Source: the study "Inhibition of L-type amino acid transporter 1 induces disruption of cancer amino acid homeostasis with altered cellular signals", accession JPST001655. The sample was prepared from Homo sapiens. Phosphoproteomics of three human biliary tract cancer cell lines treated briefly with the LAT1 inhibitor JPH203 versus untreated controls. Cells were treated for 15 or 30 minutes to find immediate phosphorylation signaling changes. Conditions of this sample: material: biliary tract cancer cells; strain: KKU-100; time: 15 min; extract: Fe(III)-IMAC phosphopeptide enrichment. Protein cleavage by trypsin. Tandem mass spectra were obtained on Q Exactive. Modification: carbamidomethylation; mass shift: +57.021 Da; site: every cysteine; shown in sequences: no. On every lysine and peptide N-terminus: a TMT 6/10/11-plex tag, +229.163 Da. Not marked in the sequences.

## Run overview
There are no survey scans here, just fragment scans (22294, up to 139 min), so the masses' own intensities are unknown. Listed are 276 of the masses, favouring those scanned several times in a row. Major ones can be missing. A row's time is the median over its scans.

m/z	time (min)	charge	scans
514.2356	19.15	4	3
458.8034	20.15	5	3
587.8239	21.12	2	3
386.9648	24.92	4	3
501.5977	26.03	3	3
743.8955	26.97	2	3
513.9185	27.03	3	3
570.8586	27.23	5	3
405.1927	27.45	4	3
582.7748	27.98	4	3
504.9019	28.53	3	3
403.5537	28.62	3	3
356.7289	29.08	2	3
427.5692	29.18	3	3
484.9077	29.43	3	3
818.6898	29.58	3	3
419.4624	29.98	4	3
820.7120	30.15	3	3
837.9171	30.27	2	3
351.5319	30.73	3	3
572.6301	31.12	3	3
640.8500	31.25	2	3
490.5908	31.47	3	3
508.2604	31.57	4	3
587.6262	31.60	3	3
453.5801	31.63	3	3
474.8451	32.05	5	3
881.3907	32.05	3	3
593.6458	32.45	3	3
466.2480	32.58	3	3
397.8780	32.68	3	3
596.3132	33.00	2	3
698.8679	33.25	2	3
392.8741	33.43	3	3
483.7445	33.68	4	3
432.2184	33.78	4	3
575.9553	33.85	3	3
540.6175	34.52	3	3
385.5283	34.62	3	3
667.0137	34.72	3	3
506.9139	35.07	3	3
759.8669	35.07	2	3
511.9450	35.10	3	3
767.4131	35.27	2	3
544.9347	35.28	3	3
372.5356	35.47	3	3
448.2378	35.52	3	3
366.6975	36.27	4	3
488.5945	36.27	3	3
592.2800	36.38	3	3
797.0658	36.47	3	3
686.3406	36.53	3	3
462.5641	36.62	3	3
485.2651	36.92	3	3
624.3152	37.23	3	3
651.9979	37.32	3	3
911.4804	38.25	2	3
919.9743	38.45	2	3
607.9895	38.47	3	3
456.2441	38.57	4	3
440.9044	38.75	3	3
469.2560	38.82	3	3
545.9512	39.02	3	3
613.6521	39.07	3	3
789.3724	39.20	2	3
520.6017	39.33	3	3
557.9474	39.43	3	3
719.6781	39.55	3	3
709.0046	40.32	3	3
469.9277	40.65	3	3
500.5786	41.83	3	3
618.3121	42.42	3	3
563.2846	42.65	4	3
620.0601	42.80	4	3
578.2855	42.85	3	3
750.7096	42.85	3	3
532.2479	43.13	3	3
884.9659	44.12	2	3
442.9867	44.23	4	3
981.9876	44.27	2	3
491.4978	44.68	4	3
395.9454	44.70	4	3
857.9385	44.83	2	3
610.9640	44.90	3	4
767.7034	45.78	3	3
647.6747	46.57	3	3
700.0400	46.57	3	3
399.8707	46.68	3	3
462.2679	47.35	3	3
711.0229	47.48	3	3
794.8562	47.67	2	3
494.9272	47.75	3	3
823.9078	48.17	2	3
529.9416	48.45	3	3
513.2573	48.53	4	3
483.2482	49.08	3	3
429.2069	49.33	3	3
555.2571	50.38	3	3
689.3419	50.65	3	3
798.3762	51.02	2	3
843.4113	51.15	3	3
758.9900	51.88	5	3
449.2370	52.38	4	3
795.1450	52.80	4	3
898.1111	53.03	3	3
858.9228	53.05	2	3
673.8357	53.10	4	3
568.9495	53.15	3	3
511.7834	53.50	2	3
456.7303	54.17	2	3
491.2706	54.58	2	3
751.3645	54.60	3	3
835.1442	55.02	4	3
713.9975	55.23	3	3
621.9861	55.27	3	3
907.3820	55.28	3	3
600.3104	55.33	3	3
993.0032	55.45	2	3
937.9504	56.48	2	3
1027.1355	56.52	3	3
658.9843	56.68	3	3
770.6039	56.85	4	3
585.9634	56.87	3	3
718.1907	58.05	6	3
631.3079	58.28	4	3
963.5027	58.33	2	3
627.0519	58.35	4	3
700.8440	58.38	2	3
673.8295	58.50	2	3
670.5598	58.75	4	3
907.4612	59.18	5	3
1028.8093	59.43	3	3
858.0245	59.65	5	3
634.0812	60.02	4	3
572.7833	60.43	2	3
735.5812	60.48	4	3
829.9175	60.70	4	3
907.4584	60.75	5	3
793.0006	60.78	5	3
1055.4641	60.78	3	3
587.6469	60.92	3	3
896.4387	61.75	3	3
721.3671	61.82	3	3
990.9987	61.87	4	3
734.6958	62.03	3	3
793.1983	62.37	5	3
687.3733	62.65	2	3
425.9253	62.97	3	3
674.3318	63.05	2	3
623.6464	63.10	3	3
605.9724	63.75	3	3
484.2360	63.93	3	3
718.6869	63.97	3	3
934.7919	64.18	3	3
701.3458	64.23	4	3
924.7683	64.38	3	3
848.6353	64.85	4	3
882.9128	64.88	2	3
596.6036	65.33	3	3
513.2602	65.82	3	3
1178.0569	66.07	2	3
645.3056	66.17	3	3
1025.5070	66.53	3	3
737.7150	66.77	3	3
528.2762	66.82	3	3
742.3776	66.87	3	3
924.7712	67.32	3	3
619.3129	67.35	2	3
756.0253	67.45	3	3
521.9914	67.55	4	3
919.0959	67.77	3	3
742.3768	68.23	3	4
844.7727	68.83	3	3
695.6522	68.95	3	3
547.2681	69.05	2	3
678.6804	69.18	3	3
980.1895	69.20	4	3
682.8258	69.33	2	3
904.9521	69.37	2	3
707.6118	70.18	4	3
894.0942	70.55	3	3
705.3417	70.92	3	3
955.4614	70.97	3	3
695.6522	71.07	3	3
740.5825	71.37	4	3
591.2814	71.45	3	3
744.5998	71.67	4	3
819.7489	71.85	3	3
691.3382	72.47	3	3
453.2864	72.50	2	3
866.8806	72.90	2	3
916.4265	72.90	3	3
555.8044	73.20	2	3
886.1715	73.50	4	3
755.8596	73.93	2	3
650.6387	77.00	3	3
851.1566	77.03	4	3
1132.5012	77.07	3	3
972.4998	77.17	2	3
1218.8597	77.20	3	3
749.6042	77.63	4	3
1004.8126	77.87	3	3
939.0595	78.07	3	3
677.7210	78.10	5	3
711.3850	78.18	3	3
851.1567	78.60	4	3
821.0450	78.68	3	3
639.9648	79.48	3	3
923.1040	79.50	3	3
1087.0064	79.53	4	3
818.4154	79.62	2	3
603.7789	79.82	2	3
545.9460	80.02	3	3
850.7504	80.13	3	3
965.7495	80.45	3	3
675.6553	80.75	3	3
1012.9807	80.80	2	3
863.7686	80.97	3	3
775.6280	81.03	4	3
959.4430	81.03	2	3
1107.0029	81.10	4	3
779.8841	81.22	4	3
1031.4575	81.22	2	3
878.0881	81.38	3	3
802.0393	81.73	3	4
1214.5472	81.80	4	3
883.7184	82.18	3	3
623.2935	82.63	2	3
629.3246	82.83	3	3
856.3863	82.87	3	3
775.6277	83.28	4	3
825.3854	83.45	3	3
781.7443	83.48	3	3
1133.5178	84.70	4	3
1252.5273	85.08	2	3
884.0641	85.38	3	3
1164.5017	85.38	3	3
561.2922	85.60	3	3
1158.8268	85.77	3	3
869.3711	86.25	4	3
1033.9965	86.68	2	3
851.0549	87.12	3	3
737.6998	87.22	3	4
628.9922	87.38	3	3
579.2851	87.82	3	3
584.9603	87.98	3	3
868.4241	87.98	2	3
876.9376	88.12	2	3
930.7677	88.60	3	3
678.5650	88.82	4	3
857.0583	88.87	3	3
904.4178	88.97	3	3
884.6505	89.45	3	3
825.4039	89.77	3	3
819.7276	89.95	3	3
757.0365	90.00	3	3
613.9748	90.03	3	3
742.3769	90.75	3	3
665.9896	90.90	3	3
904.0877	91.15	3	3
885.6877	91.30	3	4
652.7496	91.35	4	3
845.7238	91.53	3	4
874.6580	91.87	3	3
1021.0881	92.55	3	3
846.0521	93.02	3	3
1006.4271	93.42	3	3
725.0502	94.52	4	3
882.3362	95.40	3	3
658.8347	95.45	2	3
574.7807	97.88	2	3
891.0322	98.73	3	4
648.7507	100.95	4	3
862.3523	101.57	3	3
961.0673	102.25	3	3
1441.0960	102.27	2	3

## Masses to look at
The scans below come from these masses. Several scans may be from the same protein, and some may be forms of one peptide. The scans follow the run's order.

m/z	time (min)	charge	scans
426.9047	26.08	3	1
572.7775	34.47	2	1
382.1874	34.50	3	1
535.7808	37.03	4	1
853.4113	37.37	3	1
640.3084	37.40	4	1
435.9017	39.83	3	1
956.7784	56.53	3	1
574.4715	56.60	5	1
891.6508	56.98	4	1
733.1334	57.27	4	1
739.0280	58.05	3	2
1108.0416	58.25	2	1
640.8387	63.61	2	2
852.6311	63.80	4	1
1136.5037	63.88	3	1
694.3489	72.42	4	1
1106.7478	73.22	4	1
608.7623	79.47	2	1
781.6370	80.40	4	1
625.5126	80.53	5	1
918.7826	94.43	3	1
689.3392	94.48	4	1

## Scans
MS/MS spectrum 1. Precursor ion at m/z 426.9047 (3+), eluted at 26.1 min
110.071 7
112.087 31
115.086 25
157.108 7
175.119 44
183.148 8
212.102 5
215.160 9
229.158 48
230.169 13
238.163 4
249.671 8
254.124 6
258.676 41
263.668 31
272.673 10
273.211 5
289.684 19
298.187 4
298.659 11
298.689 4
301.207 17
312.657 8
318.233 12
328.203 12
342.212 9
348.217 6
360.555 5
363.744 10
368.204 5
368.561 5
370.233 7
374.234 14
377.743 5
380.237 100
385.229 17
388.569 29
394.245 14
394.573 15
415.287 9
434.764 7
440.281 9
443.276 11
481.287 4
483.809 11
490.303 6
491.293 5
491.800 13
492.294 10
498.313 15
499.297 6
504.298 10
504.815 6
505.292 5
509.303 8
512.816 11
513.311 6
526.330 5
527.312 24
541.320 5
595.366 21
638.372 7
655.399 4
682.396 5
Candidates, best first:
#1 ARS(ph)PINRR	0.98
Ion assignments: 112.087 imm. R-NH3; 157.108 y1-H2O; 175.119 y1; 229.158 b2²⁺; 230.169 intact tag; 263.668 b3-H3PO4²⁺; 273.211 a1; 301.207 b1; 312.657 b3²⁺; 328.203 y5²⁺; 394.245 precursor-H3PO4³⁺; 440.281 b2-NH3; 481.287 PINR internal; 526.330 b3-H3PO4; 541.320 y4-NH3; 638.372 y5-NH3; 655.399 y5

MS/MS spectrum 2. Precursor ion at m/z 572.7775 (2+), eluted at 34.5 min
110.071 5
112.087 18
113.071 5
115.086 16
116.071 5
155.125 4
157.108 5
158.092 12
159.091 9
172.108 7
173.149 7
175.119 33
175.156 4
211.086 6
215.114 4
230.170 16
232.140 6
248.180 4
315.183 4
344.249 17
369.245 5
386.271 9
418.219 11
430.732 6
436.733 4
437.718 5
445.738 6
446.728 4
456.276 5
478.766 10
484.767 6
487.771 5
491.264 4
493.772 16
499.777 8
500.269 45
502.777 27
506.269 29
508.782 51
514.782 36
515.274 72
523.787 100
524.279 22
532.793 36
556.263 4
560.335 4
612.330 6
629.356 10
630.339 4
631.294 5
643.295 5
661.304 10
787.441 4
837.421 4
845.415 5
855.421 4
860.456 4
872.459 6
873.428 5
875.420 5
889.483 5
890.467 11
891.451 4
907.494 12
Candidates, best first:
#1 RSSS(ph)WGR	0.95
Ion assignments: 112.087 imm. R-NH3; 157.108 y1-H2O; 158.092 y1-NH3; 159.091 imm. W; 175.119 y1; 215.114 y2-NH3; 230.170 intact tag; 232.140 y2; 315.183 b4-H3PO4²⁺; 386.271 b1; 418.219 y3; 436.733 b6-H3PO4²⁺; 456.276 b2-NH3; 523.787 precursor-H3PO4²⁺; 560.335 b3; 629.356 b4-H3PO4; 661.304 y6-H3PO4; 872.459 b6-H3PO4

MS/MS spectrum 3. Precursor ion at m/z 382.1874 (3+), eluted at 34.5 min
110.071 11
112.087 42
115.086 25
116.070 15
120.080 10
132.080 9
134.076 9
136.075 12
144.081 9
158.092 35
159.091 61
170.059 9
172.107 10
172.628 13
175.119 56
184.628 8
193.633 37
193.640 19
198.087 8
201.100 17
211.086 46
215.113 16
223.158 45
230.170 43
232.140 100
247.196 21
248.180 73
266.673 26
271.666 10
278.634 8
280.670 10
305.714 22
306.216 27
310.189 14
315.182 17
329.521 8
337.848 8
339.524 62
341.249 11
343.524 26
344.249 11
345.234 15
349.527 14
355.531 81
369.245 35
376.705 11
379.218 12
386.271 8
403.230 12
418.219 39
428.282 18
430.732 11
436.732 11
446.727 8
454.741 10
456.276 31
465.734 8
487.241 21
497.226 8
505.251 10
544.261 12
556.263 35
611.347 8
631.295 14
Same neutral mass as scan 2, at another charge and at about the same time. A modification may sit on another residue here, which would move the fragments between the two sites. The peaks in common include that scan's b1, y1, y2 and y3.
Candidates, best first:
#1 RSS(ph)SWGR	0.70
#2 RSSS(ph)WGR	0.20
The doubt is over which residue is modified.
Ion assignments (top candidate): 112.087 imm. R-NH3; 158.092 y1-NH3; 159.091 imm. W; 175.119 y1; 193.640 b1²⁺; 201.100 y3-NH3²⁺; 215.113 y2-NH3; 230.170 intact tag; 232.140 y2; 271.666 b3-H3PO4²⁺; 315.182 b4-H3PO4²⁺; 349.527 precursor-H3PO4³⁺; 386.271 b1; 418.219 y3; 436.732 b6-H3PO4²⁺; 456.276 b2-NH3; 487.241 y4-H2O; 505.251 y4

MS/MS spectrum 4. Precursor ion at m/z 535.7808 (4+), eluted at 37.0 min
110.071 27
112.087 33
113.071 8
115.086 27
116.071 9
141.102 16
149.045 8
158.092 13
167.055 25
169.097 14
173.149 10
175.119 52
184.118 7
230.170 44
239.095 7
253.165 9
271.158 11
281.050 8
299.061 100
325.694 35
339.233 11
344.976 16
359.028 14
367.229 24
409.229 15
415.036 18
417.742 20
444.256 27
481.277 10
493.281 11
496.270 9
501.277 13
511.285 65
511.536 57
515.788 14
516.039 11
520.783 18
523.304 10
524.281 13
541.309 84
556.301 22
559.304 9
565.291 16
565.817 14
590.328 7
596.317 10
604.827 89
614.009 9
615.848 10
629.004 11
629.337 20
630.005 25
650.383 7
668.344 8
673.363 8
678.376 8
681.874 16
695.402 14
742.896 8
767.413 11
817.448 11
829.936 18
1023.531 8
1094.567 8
Candidates, best first:
#1 HES(ph)LRPAAGQSRPPTAR	0.99
Ion assignments: 110.071 imm. H; 112.087 imm. R-NH3; 141.102 PA-CO internal; 158.092 y1-NH3; 169.097 PA internal; 175.119 y1; 184.118 b1²⁺; 230.170 intact tag; 271.158 y5²⁺; 339.233 a1; 367.229 b1; 417.742 b5-H3PO4²⁺; 444.256 y4; 493.281 y14³⁺; 496.270 b2; 511.285 precursor-H3PO4⁴⁺; 511.536 precursor-H3PO4⁴⁺ M+1; 520.783 y10²⁺; 524.281 y5-NH3; 541.309 y5; 556.301 y11²⁺; 565.291 b3-H3PO4; 565.817 b9-H3PO4²⁺; 596.317 y12-NH3²⁺; 604.827 y12²⁺; 673.363 b11-H3PO4²⁺; 678.376 b4-H3PO4; 767.413 y7-NH3; 1023.531 y10-NH3; 1094.567 y11-NH3

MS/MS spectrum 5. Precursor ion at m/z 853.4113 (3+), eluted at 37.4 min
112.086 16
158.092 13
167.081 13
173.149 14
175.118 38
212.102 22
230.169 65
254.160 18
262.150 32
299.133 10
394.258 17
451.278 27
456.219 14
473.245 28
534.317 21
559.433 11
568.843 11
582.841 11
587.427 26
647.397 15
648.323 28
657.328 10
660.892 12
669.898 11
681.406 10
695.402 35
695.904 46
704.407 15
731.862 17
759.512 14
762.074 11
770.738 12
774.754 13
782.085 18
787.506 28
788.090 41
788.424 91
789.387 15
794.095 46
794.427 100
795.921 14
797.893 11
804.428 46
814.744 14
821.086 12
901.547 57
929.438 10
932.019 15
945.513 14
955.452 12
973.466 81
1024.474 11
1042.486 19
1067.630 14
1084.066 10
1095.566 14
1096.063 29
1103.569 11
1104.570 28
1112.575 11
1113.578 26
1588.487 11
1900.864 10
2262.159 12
Candidates, best first:
#1 KAENPS(ph)PRS(ph)PSSQTPNSR	0.80
#2 KAENPS(ph)PRSPS(ph)SQTPNSR	0.15
The doubt is over which residue is modified.
Ion assignments (top candidate): 112.086 imm. R-NH3; 158.092 y1-NH3; 175.118 y1; 230.169 intact tag; 262.150 y2; 299.133 PNS internal; 394.258 b3²⁺; 451.278 b4²⁺; 456.219 y4-NH3; 473.245 y4; 534.317 b6-H3PO4²⁺; 559.433 a1; 582.841 b7-H3PO4²⁺; 587.427 b1; 648.323 y12-H3PO4²⁺; 660.892 b8-H3PO4²⁺; 759.512 a3; 787.506 b3; 789.387 y7; 901.547 b4; 955.452 y9-H2O; 973.466 y9; 1042.486 y10-H3PO4; 1067.630 b6-H3PO4

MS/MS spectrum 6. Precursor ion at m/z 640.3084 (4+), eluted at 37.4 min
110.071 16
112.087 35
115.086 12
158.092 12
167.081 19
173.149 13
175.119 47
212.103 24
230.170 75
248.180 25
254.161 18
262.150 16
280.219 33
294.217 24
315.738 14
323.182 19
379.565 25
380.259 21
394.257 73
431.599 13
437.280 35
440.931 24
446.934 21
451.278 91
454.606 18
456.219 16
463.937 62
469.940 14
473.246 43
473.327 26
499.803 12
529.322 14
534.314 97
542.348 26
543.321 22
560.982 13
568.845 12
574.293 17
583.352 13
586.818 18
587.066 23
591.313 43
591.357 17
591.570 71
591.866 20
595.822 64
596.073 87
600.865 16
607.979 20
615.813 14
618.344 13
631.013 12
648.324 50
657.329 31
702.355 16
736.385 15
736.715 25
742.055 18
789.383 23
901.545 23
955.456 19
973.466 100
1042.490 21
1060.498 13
Candidates, best first:
#1 KAENPS(ph)PRS(ph)PSSQTPNSR	0.95
Ion assignments: 112.087 imm. R-NH3; 158.092 y1-NH3; 175.119 y1; 230.170 intact tag; 262.150 y2; 294.217 b1²⁺; 394.257 b3²⁺; 451.278 b4²⁺; 456.219 y4-NH3; 473.246 y4; 499.803 b5²⁺; 534.314 b6-H3PO4²⁺; 574.293 y5; 615.813 precursor-H3PO4⁴⁺; 648.324 y12-H3PO4²⁺; 702.355 y6; 789.383 y7; 901.545 b4; 955.456 y9-H2O; 973.466 y9; 1042.490 y10-H3PO4

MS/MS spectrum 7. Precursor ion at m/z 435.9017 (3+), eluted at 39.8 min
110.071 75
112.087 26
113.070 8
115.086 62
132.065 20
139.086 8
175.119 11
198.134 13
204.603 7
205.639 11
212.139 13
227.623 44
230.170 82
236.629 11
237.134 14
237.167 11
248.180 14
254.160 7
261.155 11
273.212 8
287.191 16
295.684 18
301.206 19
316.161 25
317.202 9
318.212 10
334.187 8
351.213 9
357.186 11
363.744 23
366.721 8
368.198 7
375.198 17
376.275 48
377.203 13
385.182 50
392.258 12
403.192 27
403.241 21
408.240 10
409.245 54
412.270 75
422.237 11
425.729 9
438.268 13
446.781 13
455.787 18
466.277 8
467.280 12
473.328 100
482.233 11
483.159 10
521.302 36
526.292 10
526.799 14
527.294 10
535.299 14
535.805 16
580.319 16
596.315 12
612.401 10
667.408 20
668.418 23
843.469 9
Candidates, best first:
#1 AHVT(ph)DPK	0.90
Ion assignments: 110.071 imm. H; 230.170 intact tag; 237.167 y2²⁺; 273.212 a1; 301.206 b1; 368.198 b5-H3PO4²⁺; 376.275 y1; 403.241 precursor-H3PO4³⁺; 438.268 b2; 473.328 y2

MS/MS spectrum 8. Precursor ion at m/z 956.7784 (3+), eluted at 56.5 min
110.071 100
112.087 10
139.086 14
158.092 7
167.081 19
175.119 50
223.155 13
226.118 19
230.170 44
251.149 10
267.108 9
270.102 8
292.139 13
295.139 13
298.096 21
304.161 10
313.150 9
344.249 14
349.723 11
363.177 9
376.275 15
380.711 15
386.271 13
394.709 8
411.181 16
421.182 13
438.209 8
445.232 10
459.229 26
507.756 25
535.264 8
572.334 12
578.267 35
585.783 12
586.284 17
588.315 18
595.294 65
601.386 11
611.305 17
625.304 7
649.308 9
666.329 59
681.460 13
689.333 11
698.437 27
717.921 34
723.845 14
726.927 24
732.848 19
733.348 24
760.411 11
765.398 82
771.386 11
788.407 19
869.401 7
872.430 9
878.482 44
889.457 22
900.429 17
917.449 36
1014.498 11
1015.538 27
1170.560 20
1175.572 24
Candidates, best first:
#1 RGESEEPSS(ph)PQSLCHLVAPGHER	0.65
#2 RGESEEPS(ph)SPQSLCHLVAPGHER	0.30
The doubt is over which residue is modified.
Ion assignments (top candidate): 110.071 imm. H; 112.087 imm. R-NH3; 158.092 y1-NH3; 175.119 y1; 223.155 HL-CO internal; 226.118 PQ internal; 230.170 intact tag; 251.149 HL internal; 267.108 HE internal; 270.102 CH-CO internal; 292.139 PGH internal; 295.139 PQS-H2O internal; 298.096 CH internal; 304.161 y2; 313.150 PQS internal; 363.177 APGH internal; 386.271 b1; 394.709 b5²⁺; 411.181 LCH internal; 421.182 PGHE internal; 459.229 b6²⁺; 507.756 b7²⁺; 572.334 b3; 578.267 y5-NH3; 585.783 b9-H3PO4²⁺; 586.284 b9-H3PO4²⁺ M+1; 595.294 y5; 649.308 y6-NH3; 666.329 y6; 760.411 a5; 765.398 y7; 771.386 b5-NH3; 788.407 b5; 878.482 y8; 889.457 a6; 900.429 b6-NH3; 917.449 b6; 1014.498 b7; 1015.538 y9; 1170.560 b9-H3PO4; 1175.572 y10

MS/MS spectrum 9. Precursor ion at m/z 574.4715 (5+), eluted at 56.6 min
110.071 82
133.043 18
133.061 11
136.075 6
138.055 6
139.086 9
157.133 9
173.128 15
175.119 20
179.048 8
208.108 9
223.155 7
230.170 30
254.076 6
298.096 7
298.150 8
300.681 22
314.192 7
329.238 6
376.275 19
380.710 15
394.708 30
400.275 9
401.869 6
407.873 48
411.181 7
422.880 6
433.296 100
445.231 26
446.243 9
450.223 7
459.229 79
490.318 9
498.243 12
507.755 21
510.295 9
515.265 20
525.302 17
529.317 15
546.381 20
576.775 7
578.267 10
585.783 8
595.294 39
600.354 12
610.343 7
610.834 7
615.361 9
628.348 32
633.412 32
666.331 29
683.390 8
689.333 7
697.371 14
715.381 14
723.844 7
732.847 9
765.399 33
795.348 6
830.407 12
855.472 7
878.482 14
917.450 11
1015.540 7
Candidates, best first:
#1 RGESEEPSS(ph)PQSLCHLVAPGHER	0.70
#2 RGESEEPS(ph)SPQSLCHLVAPGHER	0.25
The doubt is over which residue is modified.
Ion assignments (top candidate): 110.071 imm. H; 133.043 imm. C(cam); 175.119 y1; 230.170 intact tag; 298.150 y5²⁺; 394.708 b5²⁺; 411.181 LCH internal; 450.223 b6-H2O²⁺; 459.229 b6²⁺; 498.243 y4; 507.755 b7²⁺; 578.267 y5-NH3; 585.783 b9-H3PO4²⁺; 595.294 y5; 666.331 y6; 765.399 y7; 878.482 y8; 917.450 b6; 1015.540 y9

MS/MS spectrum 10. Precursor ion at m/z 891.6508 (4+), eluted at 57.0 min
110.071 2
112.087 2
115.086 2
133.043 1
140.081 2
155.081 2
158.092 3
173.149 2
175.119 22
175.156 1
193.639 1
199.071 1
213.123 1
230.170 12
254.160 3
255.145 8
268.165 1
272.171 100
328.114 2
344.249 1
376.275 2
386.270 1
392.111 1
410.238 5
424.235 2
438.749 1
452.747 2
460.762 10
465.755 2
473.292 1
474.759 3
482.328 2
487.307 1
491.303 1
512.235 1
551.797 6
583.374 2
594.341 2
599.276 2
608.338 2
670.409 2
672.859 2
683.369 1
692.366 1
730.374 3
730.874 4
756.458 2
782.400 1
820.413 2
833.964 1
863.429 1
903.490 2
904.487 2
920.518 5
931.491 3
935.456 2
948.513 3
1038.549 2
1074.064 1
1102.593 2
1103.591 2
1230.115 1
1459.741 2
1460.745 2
Candidates, best first:
#1 RLTSCTPGLEDEKEAS(ph)ENETDM(ox)EDPR	0.55
#2 RLTSCTPGLEDEKEASENET(ph)DM(ox)EDPR	0.35
The doubt is over which residue is modified.
Ion assignments (top candidate): 112.087 imm. R-NH3; 133.043 imm. C(cam); 155.081 PG internal; 158.092 y1-NH3; 175.119 y1; 193.639 b1²⁺; 230.170 intact tag; 254.160 y2-H2O; 255.145 y2-NH3; 268.165 PGL internal; 272.171 y2; 386.270 b1; 392.111 DM(ox)E internal; 424.235 b5²⁺; 465.755 b6-H2O²⁺; 474.759 b6²⁺; 482.328 b2-NH3; 487.307 EK internal; 512.235 PGLED internal; 551.797 b8²⁺; 583.374 b3-NH3; 599.276 y5-CH4SO; 608.338 b9²⁺; 670.409 b4-NH3; 672.859 b10²⁺; 692.366 b14³⁺; 730.374 b11²⁺; 730.874 b11²⁺ M+1; 920.518 a6; 931.491 b6-NH3; 948.513 b6; 1102.593 b8; 1103.591 b8 M+1; 1459.741 b11; 1460.745 b11 M+1

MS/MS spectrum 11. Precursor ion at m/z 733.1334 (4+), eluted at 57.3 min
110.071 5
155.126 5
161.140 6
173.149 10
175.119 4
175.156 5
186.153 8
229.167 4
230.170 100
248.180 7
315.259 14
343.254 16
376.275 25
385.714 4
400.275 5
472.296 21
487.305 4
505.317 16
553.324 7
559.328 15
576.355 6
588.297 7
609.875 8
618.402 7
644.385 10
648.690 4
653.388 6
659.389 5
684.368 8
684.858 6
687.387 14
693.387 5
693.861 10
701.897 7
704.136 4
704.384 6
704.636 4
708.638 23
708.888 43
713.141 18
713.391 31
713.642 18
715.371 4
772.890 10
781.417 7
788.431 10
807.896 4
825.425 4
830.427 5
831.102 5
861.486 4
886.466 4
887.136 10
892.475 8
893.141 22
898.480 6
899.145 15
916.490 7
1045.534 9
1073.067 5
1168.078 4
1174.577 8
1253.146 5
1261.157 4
Candidates, best first:
#1 IESQTQEEVRDS(ph)KENIEK	0.99
Ion assignments: 230.170 intact tag; 315.259 a1; 343.254 b1; 376.275 y1; 472.296 b2; 487.305 y2-H2O; 505.317 y2; 559.328 b3; 609.875 y6²⁺; 618.402 y3; 644.385 y7-H3PO4²⁺; 659.389 a4; 684.368 y7-H2O²⁺; 684.858 y7-NH3²⁺; 687.387 b4; 701.897 y8-H3PO4²⁺; 708.638 precursor-H3PO4⁴⁺; 708.888 precursor-H3PO4⁴⁺ M+1; 715.371 b10²⁺; 772.890 b11²⁺; 788.431 b5; 861.486 y5; 898.480 b6-H2O; 916.490 b6; 1045.534 b7; 1174.577 b8

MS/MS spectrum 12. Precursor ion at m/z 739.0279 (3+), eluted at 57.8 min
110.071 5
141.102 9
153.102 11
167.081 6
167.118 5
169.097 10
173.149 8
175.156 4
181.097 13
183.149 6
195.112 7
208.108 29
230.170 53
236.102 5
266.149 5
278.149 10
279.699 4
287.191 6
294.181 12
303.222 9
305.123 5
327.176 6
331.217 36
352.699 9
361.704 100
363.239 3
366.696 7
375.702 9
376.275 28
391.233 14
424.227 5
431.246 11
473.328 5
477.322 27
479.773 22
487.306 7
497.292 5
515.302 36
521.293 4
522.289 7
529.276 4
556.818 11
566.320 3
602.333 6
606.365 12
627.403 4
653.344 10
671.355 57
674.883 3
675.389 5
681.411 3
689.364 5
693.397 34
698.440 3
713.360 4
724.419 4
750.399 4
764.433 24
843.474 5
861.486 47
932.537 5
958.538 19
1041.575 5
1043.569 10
Candidates, best first:
#1 TPSSS(ph)PPIT(ph)PPASETK	0.99
Ion assignments: 141.102 PA-CO internal; 167.118 PP-CO internal; 169.097 PA internal; 195.112 PP internal; 230.170 intact tag; 266.149 PPA internal; 303.222 a1; 331.217 b1; 376.275 y1; 431.246 y6²⁺; 477.322 y2; 479.773 y7²⁺; 487.306 a3; 497.292 b3-H2O; 515.302 b3; 521.293 y8-H3PO4²⁺; 602.333 b4; 606.365 y3; 671.355 b5-H3PO4; 674.883 y11-H3PO4²⁺; 675.389 y4-H2O; 693.397 y4; 764.433 y5; 843.474 y6-H2O; 861.486 y6; 958.538 y7; 1041.575 y8-H3PO4

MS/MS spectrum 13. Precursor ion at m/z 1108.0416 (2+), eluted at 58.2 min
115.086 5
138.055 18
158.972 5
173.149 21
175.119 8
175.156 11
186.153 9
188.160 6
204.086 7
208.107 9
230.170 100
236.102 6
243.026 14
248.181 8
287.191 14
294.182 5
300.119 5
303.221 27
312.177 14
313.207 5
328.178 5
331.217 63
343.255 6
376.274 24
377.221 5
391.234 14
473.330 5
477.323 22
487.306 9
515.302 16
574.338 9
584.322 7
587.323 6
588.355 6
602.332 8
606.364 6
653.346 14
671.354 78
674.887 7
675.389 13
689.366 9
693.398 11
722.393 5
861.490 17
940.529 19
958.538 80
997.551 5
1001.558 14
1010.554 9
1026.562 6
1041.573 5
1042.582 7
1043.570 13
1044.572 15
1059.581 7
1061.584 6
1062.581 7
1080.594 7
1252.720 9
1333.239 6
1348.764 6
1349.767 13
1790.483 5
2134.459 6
Same neutral mass as scan 12, in a different charge state and at about the same time. Recurring here: that scan's b3, b4, y1, y2, y3, y4, y6 and y7.
Candidates, best first:
#1 TPSSS(ph)PPIT(ph)PPASETK	0.98
Ion assignments: 230.170 intact tag; 303.221 a1; 331.217 b1; 376.274 y1; 477.323 y2; 487.306 a3; 515.302 b3; 574.338 a4; 584.322 b4-H2O; 588.355 y3-H2O; 602.332 b4; 606.364 y3; 671.354 b5-H3PO4; 674.887 y11-H3PO4²⁺; 675.389 y4-H2O; 693.398 y4; 861.490 y6; 940.529 y7-H2O; 958.538 y7; 1041.573 y8-H3PO4; 1348.764 y11-H3PO4

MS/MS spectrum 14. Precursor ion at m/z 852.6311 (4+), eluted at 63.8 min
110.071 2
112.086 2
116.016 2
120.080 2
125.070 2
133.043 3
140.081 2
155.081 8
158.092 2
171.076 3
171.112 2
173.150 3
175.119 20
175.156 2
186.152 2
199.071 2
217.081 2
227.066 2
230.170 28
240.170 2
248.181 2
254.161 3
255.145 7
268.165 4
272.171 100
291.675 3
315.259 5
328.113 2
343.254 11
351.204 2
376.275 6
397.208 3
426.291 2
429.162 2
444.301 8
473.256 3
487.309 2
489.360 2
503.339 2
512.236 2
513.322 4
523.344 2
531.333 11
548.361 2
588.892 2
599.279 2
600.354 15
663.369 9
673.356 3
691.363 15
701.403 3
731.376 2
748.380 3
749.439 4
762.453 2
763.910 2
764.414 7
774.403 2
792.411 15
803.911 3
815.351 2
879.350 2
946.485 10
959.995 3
Candidates, best first:
#1 LTSCTPGLEDEKEAS(ph)ENETDM(ox)EDPR	0.85
#2 other	0.15
Ion assignments: 112.086 imm. R-NH3; 133.043 imm. C(cam); 155.081 PG internal; 158.092 y1-NH3; 171.112 GL internal; 175.119 y1; 199.071 TD-H2O internal; 217.081 TD internal; 230.170 intact tag; 254.161 y2-H2O; 255.145 y2-NH3; 268.165 PGL internal; 272.171 y2; 315.259 a1; 343.254 b1; 397.208 PGLE internal; 426.291 b2-H2O; 444.301 b2; 487.309 EK internal; 503.339 a3; 512.236 PGLED internal; 513.322 b3-H2O; 531.333 b3; 599.279 y5-CH4SO; 663.369 a4; 673.356 b4-H2O; 691.363 b4; 731.376 EDEK internal; 764.414 a5; 774.403 b5-H2O; 792.411 b5; 815.351 y7-CH4SO; 879.350 y7; 946.485 b7; 959.995 b13²⁺

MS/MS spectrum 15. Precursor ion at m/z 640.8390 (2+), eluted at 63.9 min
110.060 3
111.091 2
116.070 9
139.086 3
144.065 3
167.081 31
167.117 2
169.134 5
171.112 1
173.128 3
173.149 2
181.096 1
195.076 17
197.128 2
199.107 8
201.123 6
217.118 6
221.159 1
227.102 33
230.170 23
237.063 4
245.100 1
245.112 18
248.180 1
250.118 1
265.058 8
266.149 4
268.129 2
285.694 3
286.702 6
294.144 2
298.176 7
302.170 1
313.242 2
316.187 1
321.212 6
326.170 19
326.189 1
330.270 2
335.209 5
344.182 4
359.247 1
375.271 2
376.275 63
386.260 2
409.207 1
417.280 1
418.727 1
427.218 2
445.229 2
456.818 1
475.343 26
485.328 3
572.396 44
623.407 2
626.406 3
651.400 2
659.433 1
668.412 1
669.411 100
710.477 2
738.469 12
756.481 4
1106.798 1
Candidates, best first: unknown

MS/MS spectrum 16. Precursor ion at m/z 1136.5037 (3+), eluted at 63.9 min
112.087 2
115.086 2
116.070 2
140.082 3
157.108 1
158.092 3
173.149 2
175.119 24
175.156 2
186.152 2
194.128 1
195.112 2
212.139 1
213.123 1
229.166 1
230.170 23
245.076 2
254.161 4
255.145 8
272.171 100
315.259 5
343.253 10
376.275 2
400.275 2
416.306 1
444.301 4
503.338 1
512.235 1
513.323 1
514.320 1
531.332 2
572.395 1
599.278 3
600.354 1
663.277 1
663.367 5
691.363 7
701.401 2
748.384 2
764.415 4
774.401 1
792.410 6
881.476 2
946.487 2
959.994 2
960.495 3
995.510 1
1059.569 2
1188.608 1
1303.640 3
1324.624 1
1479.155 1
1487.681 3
The same neutral mass as scan 14, at another charge and at about the same time. A modification may sit on another residue here, which would move the fragments between the two sites. Recurring here: scan 14's b2, b3, b4, b5, b7, b13²⁺, y1 and y2.
Candidates, best first:
#1 LTSCTPGLEDEKEASENET(ph)DM(ox)EDPR	0.50
#2 LTSCTPGLEDEKEAS(ph)ENETDM(ox)EDPR	0.50
The doubt is over which residue is modified.
Ion assignments (top candidate): 112.087 imm. R-NH3; 157.108 y1-H2O; 158.092 y1-NH3; 175.119 y1; 230.170 intact tag; 245.076 ED internal; 254.161 y2-H2O; 255.145 y2-NH3; 272.171 y2; 315.259 a1; 343.253 b1; 416.306 a2; 444.301 b2; 503.338 a3; 512.235 PGLED internal; 513.323 b3-H2O; 531.332 b3; 599.278 y5-CH4SO; 663.277 y5; 663.367 a4; 691.363 b4; 764.415 a5; 774.401 b5-H2O; 792.410 b5; 946.487 b7; 959.994 b13²⁺; 960.495 b13²⁺ M+1; 995.510 b14²⁺; 1059.569 b8; 1188.608 b9; 1303.640 b10

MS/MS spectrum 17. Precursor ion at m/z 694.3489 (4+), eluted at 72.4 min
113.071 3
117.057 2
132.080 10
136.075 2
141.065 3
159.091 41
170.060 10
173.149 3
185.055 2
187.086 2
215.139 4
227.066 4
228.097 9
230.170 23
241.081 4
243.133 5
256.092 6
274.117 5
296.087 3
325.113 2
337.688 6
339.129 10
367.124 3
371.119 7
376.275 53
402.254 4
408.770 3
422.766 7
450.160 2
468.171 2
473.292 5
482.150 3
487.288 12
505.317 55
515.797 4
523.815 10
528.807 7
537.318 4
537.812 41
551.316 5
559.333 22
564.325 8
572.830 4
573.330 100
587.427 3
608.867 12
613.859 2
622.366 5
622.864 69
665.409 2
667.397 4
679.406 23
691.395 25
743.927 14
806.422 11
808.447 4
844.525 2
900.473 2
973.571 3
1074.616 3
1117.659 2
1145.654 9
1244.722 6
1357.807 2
Candidates, best first:
#1 KQEETAVLEEDS(ph)ADWEK	0.99
Ion assignments: 159.091 imm. W; 215.139 LE-CO internal; 230.170 intact tag; 243.133 LE internal; 337.688 y3-NH3²⁺; 376.275 y1; 422.766 b3²⁺; 487.288 b4²⁺; 505.317 y2; 528.807 b5-H2O²⁺; 537.812 b5²⁺; 564.325 b6-H2O²⁺; 573.330 b6²⁺; 587.427 b1; 613.859 b7-H2O²⁺; 622.864 b7²⁺; 679.406 b8²⁺; 691.395 y3; 743.927 b9²⁺; 806.422 y4; 808.447 b10²⁺; 844.525 b3; 900.473 b12-H3PO4²⁺; 973.571 b4; 1074.616 b5; 1117.659 a6; 1145.654 b6; 1244.722 b7; 1357.807 b8

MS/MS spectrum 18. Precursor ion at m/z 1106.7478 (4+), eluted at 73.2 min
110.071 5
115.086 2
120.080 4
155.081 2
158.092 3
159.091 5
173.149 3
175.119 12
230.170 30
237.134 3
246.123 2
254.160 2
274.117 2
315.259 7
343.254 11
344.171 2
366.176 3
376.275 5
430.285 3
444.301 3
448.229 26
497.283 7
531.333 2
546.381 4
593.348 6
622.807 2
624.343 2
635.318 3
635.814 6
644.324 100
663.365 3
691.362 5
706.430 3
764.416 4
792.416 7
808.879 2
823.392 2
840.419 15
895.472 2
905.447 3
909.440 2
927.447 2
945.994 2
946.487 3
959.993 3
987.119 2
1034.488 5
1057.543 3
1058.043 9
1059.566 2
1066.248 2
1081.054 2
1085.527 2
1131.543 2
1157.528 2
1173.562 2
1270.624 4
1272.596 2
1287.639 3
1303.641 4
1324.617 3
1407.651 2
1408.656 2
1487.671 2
Candidates, best first:
#1 LTSCTPGLEDEKEAS(ph)ENETDM(ox)EDPREIQTDSWR selected as M+1	0.45
#2 LTSCTPGLEDEKEASENET(ph)DM(ox)EDPREIQTDSWR selected as M+1	0.35
#3 LTSCTPGLEDEKEASEN(deam)ET(ph)DM(ox)EDPREIQTDSWR	0.10
Ion assignments (top candidate): 155.081 PG internal; 158.092 y1-NH3; 159.091 imm. W; 175.119 y1; 230.170 intact tag; 246.123 SW-CO internal; 254.160 PR internal; 274.117 SW internal; 315.259 a1; 343.254 b1; 344.171 y2-NH3; 444.301 b2; 448.229 y3; 531.333 b3; 624.343 PREIQ internal; 635.318 y10-H2O²⁺; 635.814 y10-NH3²⁺; 644.324 y10²⁺; 663.365 a4; 691.362 b4; 764.416 a5; 792.416 b5; 895.472 b12²⁺; 905.447 y7; 946.487 b7; 959.993 b13²⁺; 1034.488 y8; 1059.566 b8; 1173.562 y9-NH3; 1270.624 y10-NH3; 1287.639 y10; 1303.641 b10

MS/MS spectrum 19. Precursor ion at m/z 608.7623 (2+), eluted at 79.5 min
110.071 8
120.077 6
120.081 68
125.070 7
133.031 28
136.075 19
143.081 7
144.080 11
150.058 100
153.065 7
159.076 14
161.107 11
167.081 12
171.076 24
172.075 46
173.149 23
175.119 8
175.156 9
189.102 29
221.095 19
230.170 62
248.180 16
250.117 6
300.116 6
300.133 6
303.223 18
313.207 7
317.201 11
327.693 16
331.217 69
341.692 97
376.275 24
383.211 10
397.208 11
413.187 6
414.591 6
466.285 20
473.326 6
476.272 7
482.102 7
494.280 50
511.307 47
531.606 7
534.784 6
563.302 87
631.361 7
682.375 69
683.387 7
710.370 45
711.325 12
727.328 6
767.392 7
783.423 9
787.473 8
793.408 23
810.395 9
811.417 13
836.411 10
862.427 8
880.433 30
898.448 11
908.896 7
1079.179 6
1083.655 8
Candidates, best first:
#1 TYS(ph)FTSAM	0.90
Ion assignments: 120.081 imm. F; 136.075 imm. Y; 150.058 y1; 221.095 y2; 230.170 intact tag; 303.223 a1; 331.217 b1; 466.285 a2; 476.272 b2-H2O; 494.280 b2; 563.302 b3-H3PO4; 710.370 b4-H3PO4; 811.417 b5-H3PO4; 898.448 b6-H3PO4

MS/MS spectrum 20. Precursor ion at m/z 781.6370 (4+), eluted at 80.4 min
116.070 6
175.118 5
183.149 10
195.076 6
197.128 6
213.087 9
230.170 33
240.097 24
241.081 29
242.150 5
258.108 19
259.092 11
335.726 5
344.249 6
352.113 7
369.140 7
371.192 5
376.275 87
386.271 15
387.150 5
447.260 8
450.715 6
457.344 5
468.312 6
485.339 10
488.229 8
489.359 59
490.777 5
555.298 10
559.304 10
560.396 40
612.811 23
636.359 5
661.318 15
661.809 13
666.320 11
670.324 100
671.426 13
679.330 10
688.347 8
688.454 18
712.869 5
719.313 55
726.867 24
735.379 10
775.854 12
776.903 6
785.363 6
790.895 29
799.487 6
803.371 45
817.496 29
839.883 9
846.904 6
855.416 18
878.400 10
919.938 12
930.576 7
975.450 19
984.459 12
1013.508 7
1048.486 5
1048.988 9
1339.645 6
Candidates, best first:
#1 RVPGQGS(ph)SEDDLQEEEQIEQAIK	0.90
#2 RVPGQGSS(ph)EDDLQEEEQIEQAIK	0.10
The doubt is over which residue is modified.
Ion assignments (top candidate): 197.128 VP internal; 230.170 intact tag; 240.097 QE-H2O internal; 241.081 EE-H2O internal; 242.150 LQ internal; 258.108 QE internal; 259.092 EE internal; 369.140 QEE-H2O internal; 371.192 LQE internal; 376.275 y1; 386.271 b1; 387.150 QEE internal; 447.260 b7-H3PO4²⁺; 457.344 a2; 468.312 b2-NH3; 485.339 b2; 489.359 y2; 490.777 b8-H3PO4²⁺; 555.298 b9-H3PO4²⁺; 560.396 y3; 612.811 b10-H3PO4²⁺; 670.324 b11-H3PO4²⁺; 671.426 y4-NH3; 688.454 y4; 719.313 b11²⁺; 726.867 b12-H3PO4²⁺; 775.854 b12²⁺; 790.895 b13-H3PO4²⁺; 799.487 y5-H2O; 817.496 y5; 839.883 b13²⁺; 855.416 b14-H3PO4²⁺; 919.938 b15-H3PO4²⁺; 930.576 y6; 984.459 b16-H3PO4²⁺; 1048.486 b17-H3PO4²⁺; 1048.988 b17-H3PO4²⁺ M+1; 1339.645 b11-H3PO4

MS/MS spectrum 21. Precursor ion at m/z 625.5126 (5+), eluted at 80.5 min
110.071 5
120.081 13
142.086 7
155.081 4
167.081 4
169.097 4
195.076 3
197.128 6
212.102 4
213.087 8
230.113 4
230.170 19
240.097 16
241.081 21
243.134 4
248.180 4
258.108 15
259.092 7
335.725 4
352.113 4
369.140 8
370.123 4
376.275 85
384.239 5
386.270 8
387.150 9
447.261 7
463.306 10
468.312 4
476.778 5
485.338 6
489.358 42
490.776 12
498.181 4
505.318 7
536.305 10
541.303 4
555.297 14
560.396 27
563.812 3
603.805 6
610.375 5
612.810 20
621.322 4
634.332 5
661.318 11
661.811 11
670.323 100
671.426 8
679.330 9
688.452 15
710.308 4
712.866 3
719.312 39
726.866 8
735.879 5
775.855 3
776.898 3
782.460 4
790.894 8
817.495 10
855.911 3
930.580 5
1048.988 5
The same neutral mass as scan 20, in a different charge state and at about the same time. The peaks in common include that scan's b11²⁺, b12²⁺, y1, y2, y3, y4, y5 and y6.
Candidates, best first:
#1 RVPGQGS(ph)SEDDLQEEEQIEQAIK	0.85
#2 RVPGQGSS(ph)EDDLQEEEQIEQAIK	0.15
The doubt is over which residue is modified.
Ion assignments (top candidate): 155.081 PG internal; 197.128 VP internal; 230.113 QE-CO internal; 230.170 intact tag; 240.097 QE-H2O internal; 241.081 EE-H2O internal; 243.134 IE internal; 258.108 QE internal; 259.092 EE internal; 369.140 QEE-H2O internal; 376.275 y1; 384.239 b5²⁺; 386.270 b1; 387.150 QEE internal; 447.261 b7-H3PO4²⁺; 468.312 b2-NH3; 485.338 b2; 489.358 y2; 490.776 b8-H3PO4²⁺; 555.297 b9-H3PO4²⁺; 560.396 y3; 612.810 b10-H3PO4²⁺; 670.323 b11-H3PO4²⁺; 671.426 y4-NH3; 688.452 y4; 710.308 b11-H2O²⁺; 719.312 b11²⁺; 726.866 b12-H3PO4²⁺; 775.855 b12²⁺; 790.894 b13-H3PO4²⁺; 817.495 y5; 930.580 y6

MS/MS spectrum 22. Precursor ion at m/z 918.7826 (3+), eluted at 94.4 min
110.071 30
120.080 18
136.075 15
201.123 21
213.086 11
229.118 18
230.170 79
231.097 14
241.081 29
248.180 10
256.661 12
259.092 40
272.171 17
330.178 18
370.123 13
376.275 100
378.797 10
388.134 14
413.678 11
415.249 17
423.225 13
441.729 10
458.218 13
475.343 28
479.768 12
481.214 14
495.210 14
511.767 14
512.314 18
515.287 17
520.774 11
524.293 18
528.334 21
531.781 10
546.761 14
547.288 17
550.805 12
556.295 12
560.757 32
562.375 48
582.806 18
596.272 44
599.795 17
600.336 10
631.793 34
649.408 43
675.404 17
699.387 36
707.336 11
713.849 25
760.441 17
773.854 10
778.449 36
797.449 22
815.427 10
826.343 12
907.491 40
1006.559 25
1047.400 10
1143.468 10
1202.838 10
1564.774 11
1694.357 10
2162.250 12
Candidates, best first:
#1 RGS(ph)M(ox)SYLAAVEEEVEESSVK	0.99
Ion assignments: 136.075 imm. Y; 201.123 VE-CO internal; 229.118 VE internal; 230.170 intact tag; 231.097 EE-CO internal; 241.081 EE-H2O internal; 256.661 b3-H3PO4²⁺; 259.092 EE internal; 330.178 b4-H3PO4²⁺; 370.123 EEE-H2O internal; 376.275 y1; 388.134 EEE internal; 413.678 b5-H2O²⁺; 475.343 y2; 495.210 b6-H2O²⁺; 511.767 b7-H3PO4²⁺; 512.314 b3-H3PO4; 547.288 b8-H3PO4²⁺; 560.757 b7²⁺; 562.375 y3; 582.806 b9-H3PO4²⁺; 596.272 b8²⁺; 631.793 b9²⁺; 649.408 y4; 760.441 y5-H2O; 778.449 y5; 826.343 b5-H2O; 907.491 y6; 1006.559 y7

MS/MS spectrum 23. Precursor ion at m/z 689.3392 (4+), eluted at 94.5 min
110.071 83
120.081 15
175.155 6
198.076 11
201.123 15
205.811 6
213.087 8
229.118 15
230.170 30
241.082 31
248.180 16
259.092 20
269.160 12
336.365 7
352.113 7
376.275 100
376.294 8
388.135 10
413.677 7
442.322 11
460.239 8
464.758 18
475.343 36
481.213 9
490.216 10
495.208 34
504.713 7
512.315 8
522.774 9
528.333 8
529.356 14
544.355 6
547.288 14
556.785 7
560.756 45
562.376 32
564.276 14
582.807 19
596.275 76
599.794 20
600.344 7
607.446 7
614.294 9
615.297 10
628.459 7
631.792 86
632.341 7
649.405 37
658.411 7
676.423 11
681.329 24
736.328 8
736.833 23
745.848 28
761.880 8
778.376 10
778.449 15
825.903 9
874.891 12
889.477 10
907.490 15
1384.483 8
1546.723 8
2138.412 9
Same neutral mass as scan 22, in a different charge state and at about the same time. A modification may sit on another residue here, which would move the fragments between the two sites. Recurring here: scan 22's b8²⁺, b9²⁺, y1, y2, y3, y4, y5 and y6.
Candidates, best first:
#1 RGSM(ox)S(ph)YLAAVEEEVEESSVK	0.65
#2 RGS(ph)M(ox)SYLAAVEEEVEESSVK	0.30
The doubt is over which residue is modified.
Ion assignments (top candidate): 201.123 VE-CO internal; 229.118 VE internal; 230.170 intact tag; 241.082 EE-H2O internal; 259.092 EE internal; 376.275 y1; 388.135 EEE internal; 413.677 b5-H2O²⁺; 475.343 y2; 495.208 b6-H2O²⁺; 512.315 b3-H2O; 547.288 b8-H3PO4²⁺; 560.756 b7²⁺; 562.376 y3; 582.807 b9-H3PO4²⁺; 596.275 b8²⁺; 631.792 b9²⁺; 632.341 b10-H3PO4²⁺; 649.405 y4; 681.329 b10²⁺; 745.848 b11²⁺; 778.449 y5; 825.903 b13-H3PO4²⁺; 874.891 b13²⁺; 889.477 y6-H2O; 907.490 y6

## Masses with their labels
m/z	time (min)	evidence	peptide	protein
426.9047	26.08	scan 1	ARS(ph)PINRR	DTL
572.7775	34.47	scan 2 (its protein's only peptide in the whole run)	RSSS(ph)WGR	RALGAPA2 (or a close relative) (rests on one peptide)
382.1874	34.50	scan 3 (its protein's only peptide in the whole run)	RSS(ph)SWGR (site uncertain)	RALGAPA2 (or a close relative) (rests on one peptide)
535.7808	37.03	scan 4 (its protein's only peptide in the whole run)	HES(ph)LRPAAGQSRPPTAR	APPL1 (rests on one peptide)
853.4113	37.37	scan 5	KAENPS(ph)PRS(ph)PSSQTPNSR (site uncertain)	DTL
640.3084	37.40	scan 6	KAENPS(ph)PRS(ph)PSSQTPNSR	DTL
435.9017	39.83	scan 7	AHVT(ph)DPK	SYNE2
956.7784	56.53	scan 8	RGESEEPSS(ph)PQSLCHLVAPGHER (site uncertain)	SYNE2
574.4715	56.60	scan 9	RGESEEPSS(ph)PQSLCHLVAPGHER (site uncertain)	SYNE2
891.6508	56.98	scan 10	RLTSCTPGLEDEKEAS(ph)ENETDM(ox)EDPR (site uncertain)	SYNE2
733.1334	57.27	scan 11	IESQTQEEVRDS(ph)KENIEK	SCG2
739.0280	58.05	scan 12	TPSSS(ph)PPIT(ph)PPASETK	DTL
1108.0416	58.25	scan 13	TPSSS(ph)PPIT(ph)PPASETK	DTL
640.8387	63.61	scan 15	no label	-
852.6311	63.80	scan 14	LTSCTPGLEDEKEAS(ph)ENETDM(ox)EDPR	SYNE2
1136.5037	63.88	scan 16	LTSCTPGLEDEKEASENET(ph)DM(ox)EDPR (site uncertain)	SYNE2
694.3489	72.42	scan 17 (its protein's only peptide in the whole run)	KQEETAVLEEDS(ph)ADWEK	SYAP1 (rests on one peptide)
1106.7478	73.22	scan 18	LTSCTPGLEDEKEAS(ph)ENETDM(ox)EDPREIQTDSWR selected as M+1 (modification uncertain)	SYNE2
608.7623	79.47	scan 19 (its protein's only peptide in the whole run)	TYS(ph)FTSAM	RALGAPA2 (rests on one peptide)
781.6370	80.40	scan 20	RVPGQGS(ph)SEDDLQEEEQIEQAIK (site uncertain)	SCG2
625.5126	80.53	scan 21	RVPGQGS(ph)SEDDLQEEEQIEQAIK (site uncertain)	SCG2
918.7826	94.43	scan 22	RGS(ph)M(ox)SYLAAVEEEVEESSVK	SYNE2
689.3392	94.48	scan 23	RGSM(ox)S(ph)YLAAVEEEVEESSVK (site uncertain)	SYNE2

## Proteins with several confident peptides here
- Scans 1, 5, 6, 12 and 13: 3 peptides of Denticleless protein homolog (DTL, Q9NZJ0). These scans cover residues 476-483, 508-523 and 671-688 of its 730 residues.
- Scans 2, 3 and 19: 2 peptides of Ral GTPase-activating protein subunit alpha-2 (RALGAPA2, Q2PPJ7). These scans cover residues 477-491 of its 1873 residues. 1 of the peptides could also come from a close relative.
- Scans 7, 8, 9, 10, 14, 16, 18, 22 and 23: 6 peptides of Nesprin-2 (SYNE2, Q8WXH0). These scans cover residues 4106-4125, 6346-6379, 6381-6403 and 6687-6693 of its 6885 residues.
- Scans 11, 20 and 21: 2 peptides of Secretogranin-2 (SCG2, P13521). These scans cover residues 257-274 and 526-548 of its 617 residues.